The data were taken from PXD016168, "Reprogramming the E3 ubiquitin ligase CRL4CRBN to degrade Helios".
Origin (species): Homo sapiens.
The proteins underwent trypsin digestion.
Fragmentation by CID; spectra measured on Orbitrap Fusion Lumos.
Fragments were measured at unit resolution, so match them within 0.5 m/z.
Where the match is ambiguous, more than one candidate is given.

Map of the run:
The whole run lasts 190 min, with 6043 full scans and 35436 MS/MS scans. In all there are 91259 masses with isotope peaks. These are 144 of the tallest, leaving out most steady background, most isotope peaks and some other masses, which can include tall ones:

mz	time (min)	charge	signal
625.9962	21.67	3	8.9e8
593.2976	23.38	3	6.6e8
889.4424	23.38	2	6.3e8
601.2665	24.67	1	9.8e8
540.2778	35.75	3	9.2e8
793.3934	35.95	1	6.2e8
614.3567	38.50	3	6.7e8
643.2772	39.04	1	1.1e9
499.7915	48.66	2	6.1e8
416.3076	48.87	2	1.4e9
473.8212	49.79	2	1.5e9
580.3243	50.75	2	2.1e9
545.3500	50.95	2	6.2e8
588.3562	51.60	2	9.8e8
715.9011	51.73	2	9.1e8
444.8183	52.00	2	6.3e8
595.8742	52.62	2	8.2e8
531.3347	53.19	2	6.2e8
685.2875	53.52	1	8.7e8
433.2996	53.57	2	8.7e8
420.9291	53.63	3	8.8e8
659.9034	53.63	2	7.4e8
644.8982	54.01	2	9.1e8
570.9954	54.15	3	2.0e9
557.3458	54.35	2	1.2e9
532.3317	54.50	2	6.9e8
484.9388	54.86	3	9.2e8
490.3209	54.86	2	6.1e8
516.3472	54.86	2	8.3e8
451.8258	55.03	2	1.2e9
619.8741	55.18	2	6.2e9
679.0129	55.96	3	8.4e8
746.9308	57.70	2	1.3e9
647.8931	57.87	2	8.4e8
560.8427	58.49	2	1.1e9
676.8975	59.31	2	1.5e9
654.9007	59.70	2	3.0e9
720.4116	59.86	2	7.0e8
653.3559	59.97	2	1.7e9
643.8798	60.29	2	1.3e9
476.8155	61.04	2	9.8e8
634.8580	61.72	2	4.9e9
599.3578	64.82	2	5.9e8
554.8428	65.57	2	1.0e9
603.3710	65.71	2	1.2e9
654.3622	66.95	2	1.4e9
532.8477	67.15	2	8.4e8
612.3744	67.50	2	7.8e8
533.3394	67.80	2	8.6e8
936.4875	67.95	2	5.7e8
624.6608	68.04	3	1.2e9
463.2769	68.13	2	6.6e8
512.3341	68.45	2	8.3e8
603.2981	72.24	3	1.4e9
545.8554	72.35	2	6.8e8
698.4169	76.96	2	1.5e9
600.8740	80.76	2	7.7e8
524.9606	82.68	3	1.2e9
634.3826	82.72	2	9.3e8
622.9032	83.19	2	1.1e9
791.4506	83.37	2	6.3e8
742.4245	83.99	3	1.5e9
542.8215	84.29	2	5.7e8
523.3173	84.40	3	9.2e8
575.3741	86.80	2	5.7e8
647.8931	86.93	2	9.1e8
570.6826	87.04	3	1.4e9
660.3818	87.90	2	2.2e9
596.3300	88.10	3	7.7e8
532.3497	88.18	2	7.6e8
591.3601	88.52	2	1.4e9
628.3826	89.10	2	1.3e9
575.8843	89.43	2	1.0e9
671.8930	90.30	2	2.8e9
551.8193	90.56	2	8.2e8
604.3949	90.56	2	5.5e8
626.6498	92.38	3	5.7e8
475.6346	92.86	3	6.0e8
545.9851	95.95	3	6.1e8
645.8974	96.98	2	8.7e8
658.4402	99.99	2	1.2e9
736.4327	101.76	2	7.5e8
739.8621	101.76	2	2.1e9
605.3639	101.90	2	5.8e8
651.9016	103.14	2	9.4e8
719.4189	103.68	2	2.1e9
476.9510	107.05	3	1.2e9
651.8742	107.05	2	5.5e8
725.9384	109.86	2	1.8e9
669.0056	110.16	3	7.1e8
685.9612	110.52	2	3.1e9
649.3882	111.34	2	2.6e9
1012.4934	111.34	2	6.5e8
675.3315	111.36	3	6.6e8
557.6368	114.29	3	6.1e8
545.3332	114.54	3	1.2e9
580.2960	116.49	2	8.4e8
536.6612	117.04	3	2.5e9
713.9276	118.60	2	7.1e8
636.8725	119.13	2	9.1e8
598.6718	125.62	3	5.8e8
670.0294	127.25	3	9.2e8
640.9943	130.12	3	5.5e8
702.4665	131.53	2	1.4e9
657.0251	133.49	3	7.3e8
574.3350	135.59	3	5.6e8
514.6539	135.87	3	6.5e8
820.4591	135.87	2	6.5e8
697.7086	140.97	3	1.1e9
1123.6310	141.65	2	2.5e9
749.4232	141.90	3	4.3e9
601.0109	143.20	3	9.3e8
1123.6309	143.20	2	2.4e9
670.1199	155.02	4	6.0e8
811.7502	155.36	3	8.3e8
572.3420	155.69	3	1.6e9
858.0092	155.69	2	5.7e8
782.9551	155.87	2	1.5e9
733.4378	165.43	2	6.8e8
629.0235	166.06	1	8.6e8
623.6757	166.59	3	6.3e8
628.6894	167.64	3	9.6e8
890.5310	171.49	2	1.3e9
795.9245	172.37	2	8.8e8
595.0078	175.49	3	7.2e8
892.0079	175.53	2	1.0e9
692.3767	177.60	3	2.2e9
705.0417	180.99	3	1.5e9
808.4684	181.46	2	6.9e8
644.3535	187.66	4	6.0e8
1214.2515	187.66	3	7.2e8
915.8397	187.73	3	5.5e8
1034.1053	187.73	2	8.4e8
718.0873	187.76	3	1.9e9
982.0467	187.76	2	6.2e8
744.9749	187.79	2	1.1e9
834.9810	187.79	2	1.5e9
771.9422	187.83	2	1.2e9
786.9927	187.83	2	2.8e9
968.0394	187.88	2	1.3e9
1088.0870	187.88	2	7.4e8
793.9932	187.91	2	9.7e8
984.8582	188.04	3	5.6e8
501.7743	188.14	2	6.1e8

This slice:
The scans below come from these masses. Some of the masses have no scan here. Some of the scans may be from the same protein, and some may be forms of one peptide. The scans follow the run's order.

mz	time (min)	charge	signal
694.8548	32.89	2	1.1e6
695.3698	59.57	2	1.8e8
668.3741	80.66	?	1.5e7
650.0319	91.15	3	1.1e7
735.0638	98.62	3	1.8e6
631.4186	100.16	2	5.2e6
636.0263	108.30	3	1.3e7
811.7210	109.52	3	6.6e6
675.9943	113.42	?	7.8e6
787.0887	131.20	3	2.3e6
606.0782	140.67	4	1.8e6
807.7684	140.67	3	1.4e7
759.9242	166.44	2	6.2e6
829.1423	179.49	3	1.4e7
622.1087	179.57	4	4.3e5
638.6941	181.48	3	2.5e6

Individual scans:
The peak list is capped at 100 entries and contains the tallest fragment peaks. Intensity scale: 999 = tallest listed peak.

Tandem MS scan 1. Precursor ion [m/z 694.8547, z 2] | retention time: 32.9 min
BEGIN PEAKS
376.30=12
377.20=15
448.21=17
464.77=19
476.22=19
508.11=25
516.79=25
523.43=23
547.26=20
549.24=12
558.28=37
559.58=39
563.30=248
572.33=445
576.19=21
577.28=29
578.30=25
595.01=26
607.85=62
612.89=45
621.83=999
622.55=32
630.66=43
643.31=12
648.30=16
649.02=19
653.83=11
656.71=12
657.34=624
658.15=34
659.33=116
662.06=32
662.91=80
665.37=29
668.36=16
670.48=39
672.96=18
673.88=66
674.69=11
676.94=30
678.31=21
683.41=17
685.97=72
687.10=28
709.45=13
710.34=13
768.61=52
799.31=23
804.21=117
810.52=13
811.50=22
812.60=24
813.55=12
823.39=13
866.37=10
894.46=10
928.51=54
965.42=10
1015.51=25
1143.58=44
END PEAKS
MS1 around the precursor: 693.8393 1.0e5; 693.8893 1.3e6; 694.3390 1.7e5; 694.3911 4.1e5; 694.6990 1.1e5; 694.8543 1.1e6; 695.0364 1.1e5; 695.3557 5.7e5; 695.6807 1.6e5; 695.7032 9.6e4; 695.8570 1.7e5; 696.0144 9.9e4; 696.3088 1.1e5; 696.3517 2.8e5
Proposed sequence: [TMT6plex]-GHVFEESQVAG
Confidence: almost certain
Protein: Elongation factor 2 (EEF2, P13639)
Labelled peaks: b3 (523.43) | b8-H2O++ (563.30) | b8++ (572.33) | b9++ (621.83) | b10++ (657.34) | b4 (670.48) | p-H2O++ (685.97) | b5 (799.31) | b6 (928.51) | b7 (1015.51) | b8 (1143.58)

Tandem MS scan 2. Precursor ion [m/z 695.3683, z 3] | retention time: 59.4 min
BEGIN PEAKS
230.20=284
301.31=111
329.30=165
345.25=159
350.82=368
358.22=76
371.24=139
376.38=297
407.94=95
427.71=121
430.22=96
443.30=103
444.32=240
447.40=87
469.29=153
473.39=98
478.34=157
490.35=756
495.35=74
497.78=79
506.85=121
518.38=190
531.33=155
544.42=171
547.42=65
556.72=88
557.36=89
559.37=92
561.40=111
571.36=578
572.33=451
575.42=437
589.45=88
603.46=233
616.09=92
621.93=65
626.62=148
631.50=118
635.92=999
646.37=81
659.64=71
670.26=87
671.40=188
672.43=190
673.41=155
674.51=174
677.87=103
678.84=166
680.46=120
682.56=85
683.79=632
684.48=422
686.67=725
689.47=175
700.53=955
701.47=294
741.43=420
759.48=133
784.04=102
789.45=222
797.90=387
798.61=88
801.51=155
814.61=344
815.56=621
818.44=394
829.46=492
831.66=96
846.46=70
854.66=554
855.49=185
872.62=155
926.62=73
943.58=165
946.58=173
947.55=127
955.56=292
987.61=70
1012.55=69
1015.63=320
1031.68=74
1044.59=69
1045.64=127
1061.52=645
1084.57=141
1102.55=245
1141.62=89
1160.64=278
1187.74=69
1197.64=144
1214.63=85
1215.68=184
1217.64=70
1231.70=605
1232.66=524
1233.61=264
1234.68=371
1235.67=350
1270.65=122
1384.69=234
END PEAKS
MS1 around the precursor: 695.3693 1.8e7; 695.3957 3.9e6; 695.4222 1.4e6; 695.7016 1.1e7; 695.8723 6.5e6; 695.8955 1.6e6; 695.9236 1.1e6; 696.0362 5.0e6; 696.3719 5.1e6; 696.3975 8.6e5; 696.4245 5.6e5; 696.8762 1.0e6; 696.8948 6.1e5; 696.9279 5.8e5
Proposed sequence: [TMT6plex]-QHMDITGEENPLNK[TMT6plex]
Confidence: almost certain
Protein: Aminopeptidase B (RNPEP, Q9H4A4)
Labelled peaks: y4++ (350.82) | b1 (358.22) | b4++ (371.24) | y1 (376.38) | y5++ (407.94) | y2-NH3 (473.39) | b2-NH3 or b6++ (478.34) | y2 (490.35) | b2 (495.35) | b7-H2O++ (497.78) | b7++ (506.85) | b8++ (571.36) | y3 (603.46) | y9++ (616.09) | b9++ (635.92) | y10++ (672.43) | y4-H2O (682.56) | p-H2O+++ (689.47) | y4 (700.53) | y4 M+1 (701.47) | b4 or b11++ (741.43) | b12++ (797.90) | y5 (814.61) | b5 or b13++ (854.66) | y6-NH3 (926.62) | y6 (943.58) | b6 (955.56) | b7 (1012.55) | b8 (1141.62) | b9 (1270.65) | b10 (1384.69)

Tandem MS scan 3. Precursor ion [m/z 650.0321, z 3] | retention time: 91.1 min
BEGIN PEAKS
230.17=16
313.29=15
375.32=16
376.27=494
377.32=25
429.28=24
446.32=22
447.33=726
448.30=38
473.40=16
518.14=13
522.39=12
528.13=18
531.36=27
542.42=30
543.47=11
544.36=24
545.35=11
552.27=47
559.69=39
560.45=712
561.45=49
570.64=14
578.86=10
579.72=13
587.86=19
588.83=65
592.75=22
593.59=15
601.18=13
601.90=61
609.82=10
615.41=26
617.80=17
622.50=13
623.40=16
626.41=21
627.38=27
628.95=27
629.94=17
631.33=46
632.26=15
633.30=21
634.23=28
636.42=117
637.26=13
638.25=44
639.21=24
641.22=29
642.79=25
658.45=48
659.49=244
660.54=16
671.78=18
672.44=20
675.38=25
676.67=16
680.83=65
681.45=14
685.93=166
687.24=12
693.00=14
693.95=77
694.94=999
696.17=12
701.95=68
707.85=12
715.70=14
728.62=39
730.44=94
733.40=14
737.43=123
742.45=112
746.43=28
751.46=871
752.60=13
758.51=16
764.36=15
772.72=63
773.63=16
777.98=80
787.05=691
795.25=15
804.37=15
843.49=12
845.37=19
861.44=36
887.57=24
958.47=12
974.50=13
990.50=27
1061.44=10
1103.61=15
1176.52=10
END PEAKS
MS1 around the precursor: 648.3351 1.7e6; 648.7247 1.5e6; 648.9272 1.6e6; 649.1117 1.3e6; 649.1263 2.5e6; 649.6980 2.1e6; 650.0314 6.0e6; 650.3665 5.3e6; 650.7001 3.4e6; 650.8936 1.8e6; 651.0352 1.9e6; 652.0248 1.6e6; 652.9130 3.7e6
Proposed sequence: [TMT6plex]-VENSLDASPFVSPK[TMT6plex]
Confidence: less likely
Competing matches: [TMT6plex]-VENSLDASPFSVPK[TMT6plex], less likely
These differ by one swap of neighbours.
Labelled peaks for the leading candidate: y1 (376.27) | y1 M+1 (377.32) | y8++ (531.36) | y3-H2O (542.42) | y3-H2O M+1 (543.47) | a3 (544.36) | y3 (560.45) | y3 M+1 (561.45) | y9++ (588.83) | b10-H2O++ or y10-H2O++ (636.42) | y4 or b4 (659.49) | b11-H2O++ (685.93) | b11++ (694.94) | b13-H2O++ (777.98) | b13++ (787.05) | b6 (887.57) | y7 (990.50)

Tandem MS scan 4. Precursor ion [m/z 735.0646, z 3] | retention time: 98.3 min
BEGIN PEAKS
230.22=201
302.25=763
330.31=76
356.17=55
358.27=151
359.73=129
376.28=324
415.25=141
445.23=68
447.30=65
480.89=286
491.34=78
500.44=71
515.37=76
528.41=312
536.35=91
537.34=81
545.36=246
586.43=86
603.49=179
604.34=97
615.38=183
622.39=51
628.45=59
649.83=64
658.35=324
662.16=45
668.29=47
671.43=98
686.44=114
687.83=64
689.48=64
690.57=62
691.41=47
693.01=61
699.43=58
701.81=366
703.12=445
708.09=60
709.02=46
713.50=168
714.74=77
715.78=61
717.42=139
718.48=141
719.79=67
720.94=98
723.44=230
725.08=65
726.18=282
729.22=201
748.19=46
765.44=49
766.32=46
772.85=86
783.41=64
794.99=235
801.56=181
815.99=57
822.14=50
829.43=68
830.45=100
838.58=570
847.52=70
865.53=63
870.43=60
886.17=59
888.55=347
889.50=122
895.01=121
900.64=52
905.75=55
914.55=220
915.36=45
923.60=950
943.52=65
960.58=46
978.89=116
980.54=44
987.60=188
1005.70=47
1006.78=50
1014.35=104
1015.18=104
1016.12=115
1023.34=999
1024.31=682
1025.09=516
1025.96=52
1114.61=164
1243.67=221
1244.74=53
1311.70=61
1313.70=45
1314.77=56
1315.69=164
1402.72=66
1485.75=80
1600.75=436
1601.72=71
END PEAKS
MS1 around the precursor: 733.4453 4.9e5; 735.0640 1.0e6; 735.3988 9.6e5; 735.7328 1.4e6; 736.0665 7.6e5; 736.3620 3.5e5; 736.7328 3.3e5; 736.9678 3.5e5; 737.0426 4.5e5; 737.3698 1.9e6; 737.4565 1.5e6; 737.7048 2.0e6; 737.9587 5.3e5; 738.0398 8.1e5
Proposed sequence: [TMT6plex]-QGISWSPEEIEDARK[TMT6plex]
Confidence: almost certain
Protein: Zinc fingers and homeoboxes protein 3 (ZHX3, Q9H4I2)
Labelled peaks: y3++ (302.25) | a1 (330.31) | b1 (358.27) | y4++ (359.73) | y1 (376.28) | b2 (415.25) | y6++ (480.89) | a3 (500.44) | y2-NH3 (515.37) | b3 (528.41) | y7-H2O++ (536.35) | y7++ (545.36) | y3-NH3 (586.43) | y3 (603.49) | b4 (615.38) | b9++ (622.39) | y9++ (658.35) | y10-H2O++ (693.01) | y10++ (701.81) | y4 (718.48) | p-H2O+++ (729.22) | b5-H2O (783.41) | y11++ (794.99) | b5 (801.56) | y12++ (838.58) | y5 (847.52) | b6-H2O (870.43) | b6 (888.55) | b6 M+1 (889.50) | y13++ (895.01) | b14++ or y14-H2O++ (914.55) | y14++ (923.60) | y6 (960.58) | b8 (1114.61) | b9 (1243.67) | b9 M+1 (1244.74) | y9 (1315.69) | y10 (1402.72) | b11 (1485.75) | b12 (1600.75) | b12 M+1 (1601.72)

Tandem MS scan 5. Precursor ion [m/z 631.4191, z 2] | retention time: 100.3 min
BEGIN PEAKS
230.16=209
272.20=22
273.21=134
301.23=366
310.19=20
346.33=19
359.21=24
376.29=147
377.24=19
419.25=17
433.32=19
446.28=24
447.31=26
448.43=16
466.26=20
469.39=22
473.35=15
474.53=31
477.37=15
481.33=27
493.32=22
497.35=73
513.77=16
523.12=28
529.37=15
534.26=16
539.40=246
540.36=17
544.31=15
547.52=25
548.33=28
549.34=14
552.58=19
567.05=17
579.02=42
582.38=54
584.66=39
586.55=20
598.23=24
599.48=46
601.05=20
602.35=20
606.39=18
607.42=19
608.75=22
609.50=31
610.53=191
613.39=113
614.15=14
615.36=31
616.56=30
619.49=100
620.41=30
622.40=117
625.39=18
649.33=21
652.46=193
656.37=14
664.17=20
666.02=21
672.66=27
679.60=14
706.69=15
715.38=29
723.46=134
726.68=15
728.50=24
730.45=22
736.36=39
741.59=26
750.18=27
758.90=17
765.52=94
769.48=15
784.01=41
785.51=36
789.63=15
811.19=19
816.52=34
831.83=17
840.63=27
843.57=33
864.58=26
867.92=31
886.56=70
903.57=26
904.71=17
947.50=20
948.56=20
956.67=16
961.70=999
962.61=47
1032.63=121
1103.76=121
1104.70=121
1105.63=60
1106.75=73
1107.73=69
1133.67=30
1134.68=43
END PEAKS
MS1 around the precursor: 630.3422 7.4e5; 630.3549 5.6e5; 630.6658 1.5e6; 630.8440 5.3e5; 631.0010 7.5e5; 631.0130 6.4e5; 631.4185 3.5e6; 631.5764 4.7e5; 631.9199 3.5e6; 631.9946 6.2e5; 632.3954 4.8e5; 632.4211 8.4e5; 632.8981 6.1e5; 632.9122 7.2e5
Proposed sequence: [TMT6plex]-APVIIYK[TMT6plex]
Confidence: almost certain
Protein: Centrosomal protein of 70 kDa (CEP70, Q8NHQ1)
Labelled peaks: a1 (273.21) | b1 (301.23) | y1 (376.29) | y1 M+1 (377.24) | a3 (469.39) | y6++ (481.33) | b3 (497.35) | y2 (539.40) | y2 M+1 (540.36) | b4 (610.53) | p-H2O++ (622.40) | y3 (652.46) | b5 (723.46) | y4 (765.52) | y5 (864.58) | b6 (886.56) | y6 (961.70) | y6 M+1 (962.61)

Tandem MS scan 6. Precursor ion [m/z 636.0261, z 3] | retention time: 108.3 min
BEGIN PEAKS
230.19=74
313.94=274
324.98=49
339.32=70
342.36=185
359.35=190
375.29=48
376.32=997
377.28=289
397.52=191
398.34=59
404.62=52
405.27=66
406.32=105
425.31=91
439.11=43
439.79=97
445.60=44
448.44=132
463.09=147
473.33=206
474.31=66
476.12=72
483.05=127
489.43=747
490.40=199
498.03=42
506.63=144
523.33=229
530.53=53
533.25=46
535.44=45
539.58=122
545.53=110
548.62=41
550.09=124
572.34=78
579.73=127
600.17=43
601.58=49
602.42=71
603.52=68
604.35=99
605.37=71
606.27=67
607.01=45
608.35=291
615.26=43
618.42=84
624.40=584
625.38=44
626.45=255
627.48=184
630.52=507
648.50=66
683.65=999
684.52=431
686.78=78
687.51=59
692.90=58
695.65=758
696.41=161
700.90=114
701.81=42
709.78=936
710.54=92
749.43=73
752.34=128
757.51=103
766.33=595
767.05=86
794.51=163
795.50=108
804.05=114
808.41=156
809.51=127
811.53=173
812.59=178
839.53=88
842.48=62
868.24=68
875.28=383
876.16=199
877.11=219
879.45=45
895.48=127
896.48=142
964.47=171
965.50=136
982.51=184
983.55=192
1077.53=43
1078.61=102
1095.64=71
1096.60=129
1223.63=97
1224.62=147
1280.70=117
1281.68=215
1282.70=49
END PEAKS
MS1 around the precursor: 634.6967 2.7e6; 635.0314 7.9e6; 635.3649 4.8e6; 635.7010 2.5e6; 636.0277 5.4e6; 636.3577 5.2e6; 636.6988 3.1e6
Proposed sequence: [TMT6plex]-AFSC[Carbamidomethyl]LSSLQGHIK[TMT6plex]
Confidence: almost certain
Protein: Zinc finger protein 124 (ZNF124, Q15973)
Labelled peaks: y3++ (313.94) | y4++ (342.36) | y1 (376.32) | y1 M+1 (377.28) | y5++ (406.32) | b6++ or b2 (448.44) | y6++ (463.09) | y2 (489.43) | y2 M+1 (490.40) | y7++ (506.63) | b3 (535.44) | y8++ (550.09) | y3 (626.45) | y4 (683.65) | y4 M+1 (684.52) | b11++ (709.78) | b12++ (766.33) | y5-NH3 or y12-H2O++ (794.51) | b5 (808.41) | y5 (811.53) | b6 (895.48) | b7 (982.51) | b8 (1095.64) | b9 (1223.63) | b10 (1280.70)

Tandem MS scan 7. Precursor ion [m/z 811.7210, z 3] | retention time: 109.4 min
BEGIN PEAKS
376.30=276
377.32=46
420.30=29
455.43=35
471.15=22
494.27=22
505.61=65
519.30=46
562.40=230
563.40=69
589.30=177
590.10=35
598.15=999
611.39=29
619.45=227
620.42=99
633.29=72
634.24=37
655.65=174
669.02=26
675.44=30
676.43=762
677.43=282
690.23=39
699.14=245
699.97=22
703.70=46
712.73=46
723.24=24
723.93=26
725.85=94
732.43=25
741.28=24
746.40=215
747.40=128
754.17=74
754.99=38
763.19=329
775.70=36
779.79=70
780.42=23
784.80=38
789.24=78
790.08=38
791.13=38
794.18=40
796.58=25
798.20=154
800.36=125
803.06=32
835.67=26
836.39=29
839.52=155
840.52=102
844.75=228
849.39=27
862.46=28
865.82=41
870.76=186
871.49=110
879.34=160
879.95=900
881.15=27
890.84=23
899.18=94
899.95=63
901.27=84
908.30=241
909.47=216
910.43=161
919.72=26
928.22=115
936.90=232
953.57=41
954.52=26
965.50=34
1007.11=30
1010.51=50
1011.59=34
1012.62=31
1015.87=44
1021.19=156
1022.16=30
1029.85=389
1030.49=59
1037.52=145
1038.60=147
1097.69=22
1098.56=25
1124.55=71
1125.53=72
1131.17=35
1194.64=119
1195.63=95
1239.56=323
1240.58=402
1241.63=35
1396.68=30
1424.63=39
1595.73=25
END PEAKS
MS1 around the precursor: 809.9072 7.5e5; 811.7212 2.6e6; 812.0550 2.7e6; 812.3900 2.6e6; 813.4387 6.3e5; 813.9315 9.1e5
Proposed sequence: HYGFQLYQSDPSGNYGGWK[TMT6plex]
Confidence: almost certain
Protein: Proteasome subunit alpha type-4 (PSMA4, P25789)
Labelled peaks: y1 (376.30) | y1 M+1 (377.32) | y5++ (420.30) | b8++ (519.30) | y2 (562.40) | y2 M+1 (563.40) | y9-NH3++ or y9-H2O++ (589.30) | y9++ (598.15) | y3 (619.45) | b5 (633.29) | b5 M+1 (634.24) | y10++ (655.65) | b11++ (669.02) | y4 (676.43) | y4 M+1 (677.43) | y11++ (699.14) | b6 (746.40) | b6 M+1 (747.40) | y12++ (763.19) | b14++ (798.20) | y5 (839.52) | y5 M+1 (840.52) | y13++ (844.75) | b15++ (879.34) | b16-H2O++ (899.18) | y14++ (901.27) | b16++ (908.30) | b17++ (936.90) | y6 (953.57) | y6 M+1 (954.52) | y7 (1010.51) | y7 M+1 (1011.59) | b18++ (1029.85) | b8 (1037.52) | y16++ (1038.60) | y8 (1097.69) | b9 (1124.55) | y9 (1194.64) | y9 M+1 (1195.63) | b10 (1239.56) | y11 (1396.68)

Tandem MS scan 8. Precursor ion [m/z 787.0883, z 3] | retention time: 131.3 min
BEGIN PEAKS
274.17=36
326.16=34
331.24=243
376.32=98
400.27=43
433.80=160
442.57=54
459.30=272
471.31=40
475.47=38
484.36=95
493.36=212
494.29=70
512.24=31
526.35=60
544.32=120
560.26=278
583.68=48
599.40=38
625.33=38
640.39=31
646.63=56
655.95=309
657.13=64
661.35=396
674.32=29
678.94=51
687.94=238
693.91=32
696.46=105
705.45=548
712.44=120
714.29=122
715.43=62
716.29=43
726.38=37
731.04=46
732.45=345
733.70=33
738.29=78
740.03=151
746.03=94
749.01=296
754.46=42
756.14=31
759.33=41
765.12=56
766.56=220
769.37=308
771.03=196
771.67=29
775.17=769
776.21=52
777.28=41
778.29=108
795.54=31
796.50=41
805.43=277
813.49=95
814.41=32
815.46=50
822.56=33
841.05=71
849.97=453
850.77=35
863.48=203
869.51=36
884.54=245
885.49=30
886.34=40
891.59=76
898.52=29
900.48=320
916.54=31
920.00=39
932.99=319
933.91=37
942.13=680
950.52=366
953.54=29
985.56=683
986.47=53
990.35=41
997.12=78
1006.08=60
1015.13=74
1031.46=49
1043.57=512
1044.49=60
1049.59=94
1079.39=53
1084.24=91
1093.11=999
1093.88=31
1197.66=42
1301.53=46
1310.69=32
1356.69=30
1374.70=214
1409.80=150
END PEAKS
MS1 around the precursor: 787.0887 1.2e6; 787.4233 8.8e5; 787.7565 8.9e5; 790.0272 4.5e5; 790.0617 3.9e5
Proposed sequence: [TMT6plex]-AVGSPATATPDLVSMATTQGVR
Confidence: almost certain
Protein: E1A-binding protein p400 (EP400, Q96L91)
Labelled peaks: y2 (274.17) | y3 (331.24) | b2 (400.27) | y4 (459.30) | b9++ (493.36) | b4-H2O (526.35) | b4 (544.32) | y5 (560.26) | b11++ (599.40) | b12++ (655.95) | y6 (661.35) | y13++ (687.94) | b13-H2O++ (696.46) | b13++ (705.45) | b6 (712.44) | y7 (732.45) | b14-H2O++ (740.03) | b14++ (749.01) | b7-H2O (795.54) | b15-H2O++ (805.43) | b7 (813.49) | b16++ (849.97) | y8 (863.48) | b8 (884.54) | b8 M+1 (885.49) | b17++ (900.48) | b18-H2O++ (942.13) | y9 (950.52) | b9 (985.56) | b9 M+1 (986.47) | b19++ (1015.13) | b20++ (1043.57) | y10 (1049.59) | b21-H2O++ (1084.24) | b21++ (1093.11) | b11 (1197.66) | b12 (1310.69) | y13-H2O (1356.69) | y13 (1374.70) | b13 (1409.80)

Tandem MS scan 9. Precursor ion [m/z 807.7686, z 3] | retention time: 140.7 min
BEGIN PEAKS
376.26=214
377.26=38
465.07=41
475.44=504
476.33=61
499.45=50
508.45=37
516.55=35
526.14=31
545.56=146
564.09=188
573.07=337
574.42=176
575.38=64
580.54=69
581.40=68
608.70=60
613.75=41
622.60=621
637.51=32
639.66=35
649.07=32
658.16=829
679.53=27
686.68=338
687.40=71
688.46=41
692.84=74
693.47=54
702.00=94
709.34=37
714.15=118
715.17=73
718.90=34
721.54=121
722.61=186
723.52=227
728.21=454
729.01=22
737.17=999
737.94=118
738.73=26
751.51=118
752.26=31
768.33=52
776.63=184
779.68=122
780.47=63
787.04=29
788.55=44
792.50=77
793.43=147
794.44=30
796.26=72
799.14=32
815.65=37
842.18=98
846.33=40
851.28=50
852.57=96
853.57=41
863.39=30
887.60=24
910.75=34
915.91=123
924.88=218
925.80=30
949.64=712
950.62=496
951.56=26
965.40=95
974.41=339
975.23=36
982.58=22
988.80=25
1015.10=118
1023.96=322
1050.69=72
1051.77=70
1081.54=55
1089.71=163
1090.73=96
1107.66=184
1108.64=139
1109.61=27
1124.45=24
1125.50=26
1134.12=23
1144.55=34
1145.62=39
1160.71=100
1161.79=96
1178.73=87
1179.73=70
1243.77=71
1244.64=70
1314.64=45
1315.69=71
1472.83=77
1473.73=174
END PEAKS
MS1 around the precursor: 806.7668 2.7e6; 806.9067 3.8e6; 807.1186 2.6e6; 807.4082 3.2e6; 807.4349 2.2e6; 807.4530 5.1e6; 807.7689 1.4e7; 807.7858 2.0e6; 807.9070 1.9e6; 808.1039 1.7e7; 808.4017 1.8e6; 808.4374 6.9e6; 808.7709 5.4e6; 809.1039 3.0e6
Proposed sequence: [TMT6plex]-GHVFEESQ[Deamidated]VAGTPMFVVK[TMT6plex]
Confidence: highly likely
Protein: Elongation factor 2 (EEF2, P13639)
Labelled peaks: y1 (376.26) | y1 M+1 (377.26) | y2 (475.44) | y2 M+1 (476.33) | b8++ (573.07) | y3 (574.42) | y3 M+1 (575.38) | b9++ (622.60) | b10++ (658.16) | b11++ (686.68) | y4 (721.54) | b12++ (737.17) | b13-H2O++ (776.63) | b14-H2O++ (842.18) | y5 (852.57) | y5 M+1 (853.57) | b15-NH3++ or b15-H2O++ (915.91) | b15++ (924.88) | y6 (949.64) | y6 M+1 (950.62) | b16++ (974.41) | b17++ (1023.96) | y7 (1050.69) | y8-H2O (1089.71) | y8-H2O M+1 (1090.73) | y8 (1107.66) | y8 M+1 (1108.64) | b8 (1144.55) | y9-H2O (1160.71) | y9 (1178.73) | y9 M+1 (1179.73) | b9 (1243.77) | b10 (1314.64) | b12 (1472.83)

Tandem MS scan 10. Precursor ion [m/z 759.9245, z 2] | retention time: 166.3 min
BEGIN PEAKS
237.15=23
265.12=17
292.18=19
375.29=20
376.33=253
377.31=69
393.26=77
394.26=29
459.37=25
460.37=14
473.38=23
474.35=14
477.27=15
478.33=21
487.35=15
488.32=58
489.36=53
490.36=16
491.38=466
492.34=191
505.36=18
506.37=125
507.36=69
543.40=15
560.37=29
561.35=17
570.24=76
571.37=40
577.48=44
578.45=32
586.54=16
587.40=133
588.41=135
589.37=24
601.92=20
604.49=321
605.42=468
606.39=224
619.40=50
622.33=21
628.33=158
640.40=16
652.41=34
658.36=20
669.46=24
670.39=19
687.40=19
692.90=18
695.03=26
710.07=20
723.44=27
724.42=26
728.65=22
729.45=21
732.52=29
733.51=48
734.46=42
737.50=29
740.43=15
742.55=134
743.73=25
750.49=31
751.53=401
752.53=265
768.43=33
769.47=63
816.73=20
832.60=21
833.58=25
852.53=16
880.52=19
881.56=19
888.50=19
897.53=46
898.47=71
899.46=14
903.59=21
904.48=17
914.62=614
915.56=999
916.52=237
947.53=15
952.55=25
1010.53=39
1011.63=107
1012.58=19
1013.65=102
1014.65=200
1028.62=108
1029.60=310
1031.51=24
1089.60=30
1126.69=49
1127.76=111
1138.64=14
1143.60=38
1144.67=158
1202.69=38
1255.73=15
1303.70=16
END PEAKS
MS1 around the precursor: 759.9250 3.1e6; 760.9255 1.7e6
Proposed sequence: TYQLVYFLDK[TMT6plex]
Confidence: almost certain
Protein: Aminopeptidase B (RNPEP, Q9H4A4)
Labelled peaks: a2 (237.15) | b3-H2O (375.29) | y1 (376.33) | y1 M+1 (377.31) | b3 (393.26) | b3 M+1 (394.26) | y2-H2O (473.38) | a4 (478.33) | b4-H2O (488.32) | y2 (491.38) | y2 M+1 (492.34) | b4 (506.37) | b5-H2O or y3-NH3 (587.40) | b5-NH3 (588.41) | b5-NH3 M+1 (589.37) | y3 (604.49) | b5 (605.42) | b5 M+1 (606.39) | y8++ (628.33) | y4-H2O (733.51) | b6-H2O (750.49) | b6 (768.43) | b7-NH3 (898.47) | b7-NH3 M+1 (899.46) | y5 (914.62) | b7 (915.56) | b7 M+1 (916.52) | b8-H2O (1010.53) | b8-NH3 (1011.63) | b8-NH3 M+1 (1012.58) | y6 (1013.65) | b8 (1028.62) | b9 (1143.60)

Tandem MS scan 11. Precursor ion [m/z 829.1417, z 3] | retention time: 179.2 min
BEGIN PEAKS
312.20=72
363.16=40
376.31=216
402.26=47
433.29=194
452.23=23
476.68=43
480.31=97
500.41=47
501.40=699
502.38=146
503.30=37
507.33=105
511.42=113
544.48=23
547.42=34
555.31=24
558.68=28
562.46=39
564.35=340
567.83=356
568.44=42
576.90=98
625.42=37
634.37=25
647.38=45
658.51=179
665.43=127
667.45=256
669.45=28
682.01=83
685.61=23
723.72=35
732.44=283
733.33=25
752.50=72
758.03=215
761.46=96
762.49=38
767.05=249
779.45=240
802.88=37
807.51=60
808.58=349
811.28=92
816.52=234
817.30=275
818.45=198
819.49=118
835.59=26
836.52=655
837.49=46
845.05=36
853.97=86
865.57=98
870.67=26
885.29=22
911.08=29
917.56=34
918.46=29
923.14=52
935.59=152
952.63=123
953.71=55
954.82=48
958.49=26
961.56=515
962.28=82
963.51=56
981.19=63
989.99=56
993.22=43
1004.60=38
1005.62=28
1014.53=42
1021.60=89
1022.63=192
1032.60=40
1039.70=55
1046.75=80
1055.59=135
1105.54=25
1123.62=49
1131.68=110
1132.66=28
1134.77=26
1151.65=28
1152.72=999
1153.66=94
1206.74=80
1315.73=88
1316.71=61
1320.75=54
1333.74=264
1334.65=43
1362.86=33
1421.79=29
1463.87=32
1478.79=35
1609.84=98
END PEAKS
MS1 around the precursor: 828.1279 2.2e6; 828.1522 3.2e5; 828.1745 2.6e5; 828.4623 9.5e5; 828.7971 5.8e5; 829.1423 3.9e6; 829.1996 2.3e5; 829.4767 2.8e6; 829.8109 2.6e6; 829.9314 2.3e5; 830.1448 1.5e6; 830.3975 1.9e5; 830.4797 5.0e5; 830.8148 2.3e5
Proposed sequence: [TMT6plex]-TAVPPGLSSLPLTSVGNTGMK[TMT6plex]
Confidence: almost certain
Protein: E1A-binding protein p400 (EP400, Q96L91) (or a close relative)
Labelled peaks: y1 (376.31) | b2 (402.26) | b7++ (433.29) | b3 (501.40) | b3 M+1 (502.38) | y2 (507.33) | y9++ (562.46) | y3 (564.35) | b10-H2O++ (567.83) | b10++ (576.90) | b11++ (625.42) | y4-H2O (647.38) | y11-H2O++ (658.51) | y4 (665.43) | y11++ or a5 (667.45) | b12++ (682.01) | b13++ (732.44) | b6 (752.50) | y5-H2O (761.46) | b14-H2O++ (767.05) | y5 (779.45) | y14++ (811.28) | b15-H2O++ (816.52) | y6 (836.52) | y6 M+1 (837.49) | b16-H2O++ (845.05) | b16++ (853.97) | b7 (865.57) | b17++ (911.08) | y7-H2O (917.56) | y7 (935.59) | b8 (952.63) | b8 M+1 (953.71) | b18++ (961.56) | y18++ (993.22) | y8-H2O (1004.60) | b9-H2O (1021.60) | y8 (1022.63) | b9 (1039.70) | b20++ (1055.59) | y9 (1123.62) | b10 (1152.72) | b10 M+1 (1153.66) | y11-H2O (1315.73) | y11 (1333.74) | y11 M+1 (1334.65) | b12 (1362.86) | b13 (1463.87)

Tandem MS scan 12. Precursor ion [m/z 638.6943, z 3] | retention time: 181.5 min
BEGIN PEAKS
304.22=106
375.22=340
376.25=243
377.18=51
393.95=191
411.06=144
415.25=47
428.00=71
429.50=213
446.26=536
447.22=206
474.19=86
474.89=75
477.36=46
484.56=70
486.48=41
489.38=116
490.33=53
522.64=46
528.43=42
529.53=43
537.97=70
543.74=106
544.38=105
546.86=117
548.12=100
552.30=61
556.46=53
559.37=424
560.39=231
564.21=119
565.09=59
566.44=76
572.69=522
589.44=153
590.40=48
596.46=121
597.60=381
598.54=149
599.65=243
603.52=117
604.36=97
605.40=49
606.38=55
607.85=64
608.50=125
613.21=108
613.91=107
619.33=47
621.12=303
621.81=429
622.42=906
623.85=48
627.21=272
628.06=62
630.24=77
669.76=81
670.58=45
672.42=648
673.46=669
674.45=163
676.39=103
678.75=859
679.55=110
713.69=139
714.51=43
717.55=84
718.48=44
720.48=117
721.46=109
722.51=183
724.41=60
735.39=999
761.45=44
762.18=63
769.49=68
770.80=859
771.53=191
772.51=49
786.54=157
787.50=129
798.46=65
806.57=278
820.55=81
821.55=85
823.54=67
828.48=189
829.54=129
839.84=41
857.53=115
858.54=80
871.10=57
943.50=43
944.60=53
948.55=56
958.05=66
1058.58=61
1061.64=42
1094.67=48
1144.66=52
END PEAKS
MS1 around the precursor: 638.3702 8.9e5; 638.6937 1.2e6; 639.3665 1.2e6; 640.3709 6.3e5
Proposed sequence: [TMT6plex]-C[Carbamidomethyl]LGILANDGVLLAAER
Confidence: almost certain
Protein: Proteasome subunit alpha type-4 (PSMA4, P25789)
Labelled peaks: y2 (304.22) | y3 (375.22) | y4 (446.26) | y4 M+1 (447.22) | b8++ (543.74) | y5 (559.37) | b9++ (572.69) | b10++ or y12++ (621.81) | y6 (672.42) | b4 (673.46) | b4 M+1 (674.45) | b11++ (678.75) | b12++ (735.39) | b13++ (770.80) | y7 (771.53) | y7 M+1 (772.51) | b5 (786.54) | y8 (828.48) | y8 M+1 (829.54) | b6 (857.53) | b6 M+1 (858.54) | y9 (943.50)

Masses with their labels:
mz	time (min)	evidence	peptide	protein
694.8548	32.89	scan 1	[TMT6plex]-GHVFEESQVAG	EEF2
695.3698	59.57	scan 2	[TMT6plex]-QHMDITGEENPLNK[TMT6plex]	RNPEP
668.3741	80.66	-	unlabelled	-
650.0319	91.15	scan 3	[TMT6plex]-VENSLDASPFVSPK[TMT6plex] (only a guess)	-
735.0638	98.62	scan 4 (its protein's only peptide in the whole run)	[TMT6plex]-QGISWSPEEIEDARK[TMT6plex]	ZHX3 (rests on one peptide)
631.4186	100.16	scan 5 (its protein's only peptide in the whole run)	[TMT6plex]-APVIIYK[TMT6plex]	CEP70 (rests on one peptide)
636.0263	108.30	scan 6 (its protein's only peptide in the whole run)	[TMT6plex]-AFSC[Carbamidomethyl]LSSLQGHIK[TMT6plex]	ZNF124 (rests on one peptide)
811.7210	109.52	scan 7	HYGFQLYQSDPSGNYGGWK[TMT6plex]	PSMA4
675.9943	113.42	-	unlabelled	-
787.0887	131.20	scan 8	[TMT6plex]-AVGSPATATPDLVSMATTQGVR	EP400
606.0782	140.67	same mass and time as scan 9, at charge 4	[TMT6plex]-GHVFEESQ[Deamidated]VAGTPMFVVK[TMT6plex]	EEF2
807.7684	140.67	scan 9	[TMT6plex]-GHVFEESQ[Deamidated]VAGTPMFVVK[TMT6plex]	EEF2
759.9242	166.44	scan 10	TYQLVYFLDK[TMT6plex]	RNPEP
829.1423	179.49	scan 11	[TMT6plex]-TAVPPGLSSLPLTSVGNTGMK[TMT6plex]	EP400 (or a close relative)
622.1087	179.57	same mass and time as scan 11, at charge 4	[TMT6plex]-TAVPPGLSSLPLTSVGNTGMK[TMT6plex]	EP400 (or a close relative)
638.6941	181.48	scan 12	[TMT6plex]-C[Carbamidomethyl]LGILANDGVLLAAER	PSMA4

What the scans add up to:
- Scans 1 and 9: 2 peptides of Elongation factor 2 (EEF2, P13639). These scans cover residues 768-785 of its 858 residues.
- Scans 2 and 10: 2 peptides of Aminopeptidase B (RNPEP, Q9H4A4). These scans cover residues 381-394 and 532-541 of its 650 residues.
- Scans 7 and 12: 2 peptides of Proteasome subunit alpha type-4 (PSMA4, P25789). These scans cover residues 34-49 and 142-160 of its 261 residues.
- Scans 8 and 11: 2 peptides of E1A-binding protein p400 (EP400, Q96L91). These scans cover residues 325-345 and 2683-2704 of its 3159 residues. 1 of the peptides could also come from a close relative.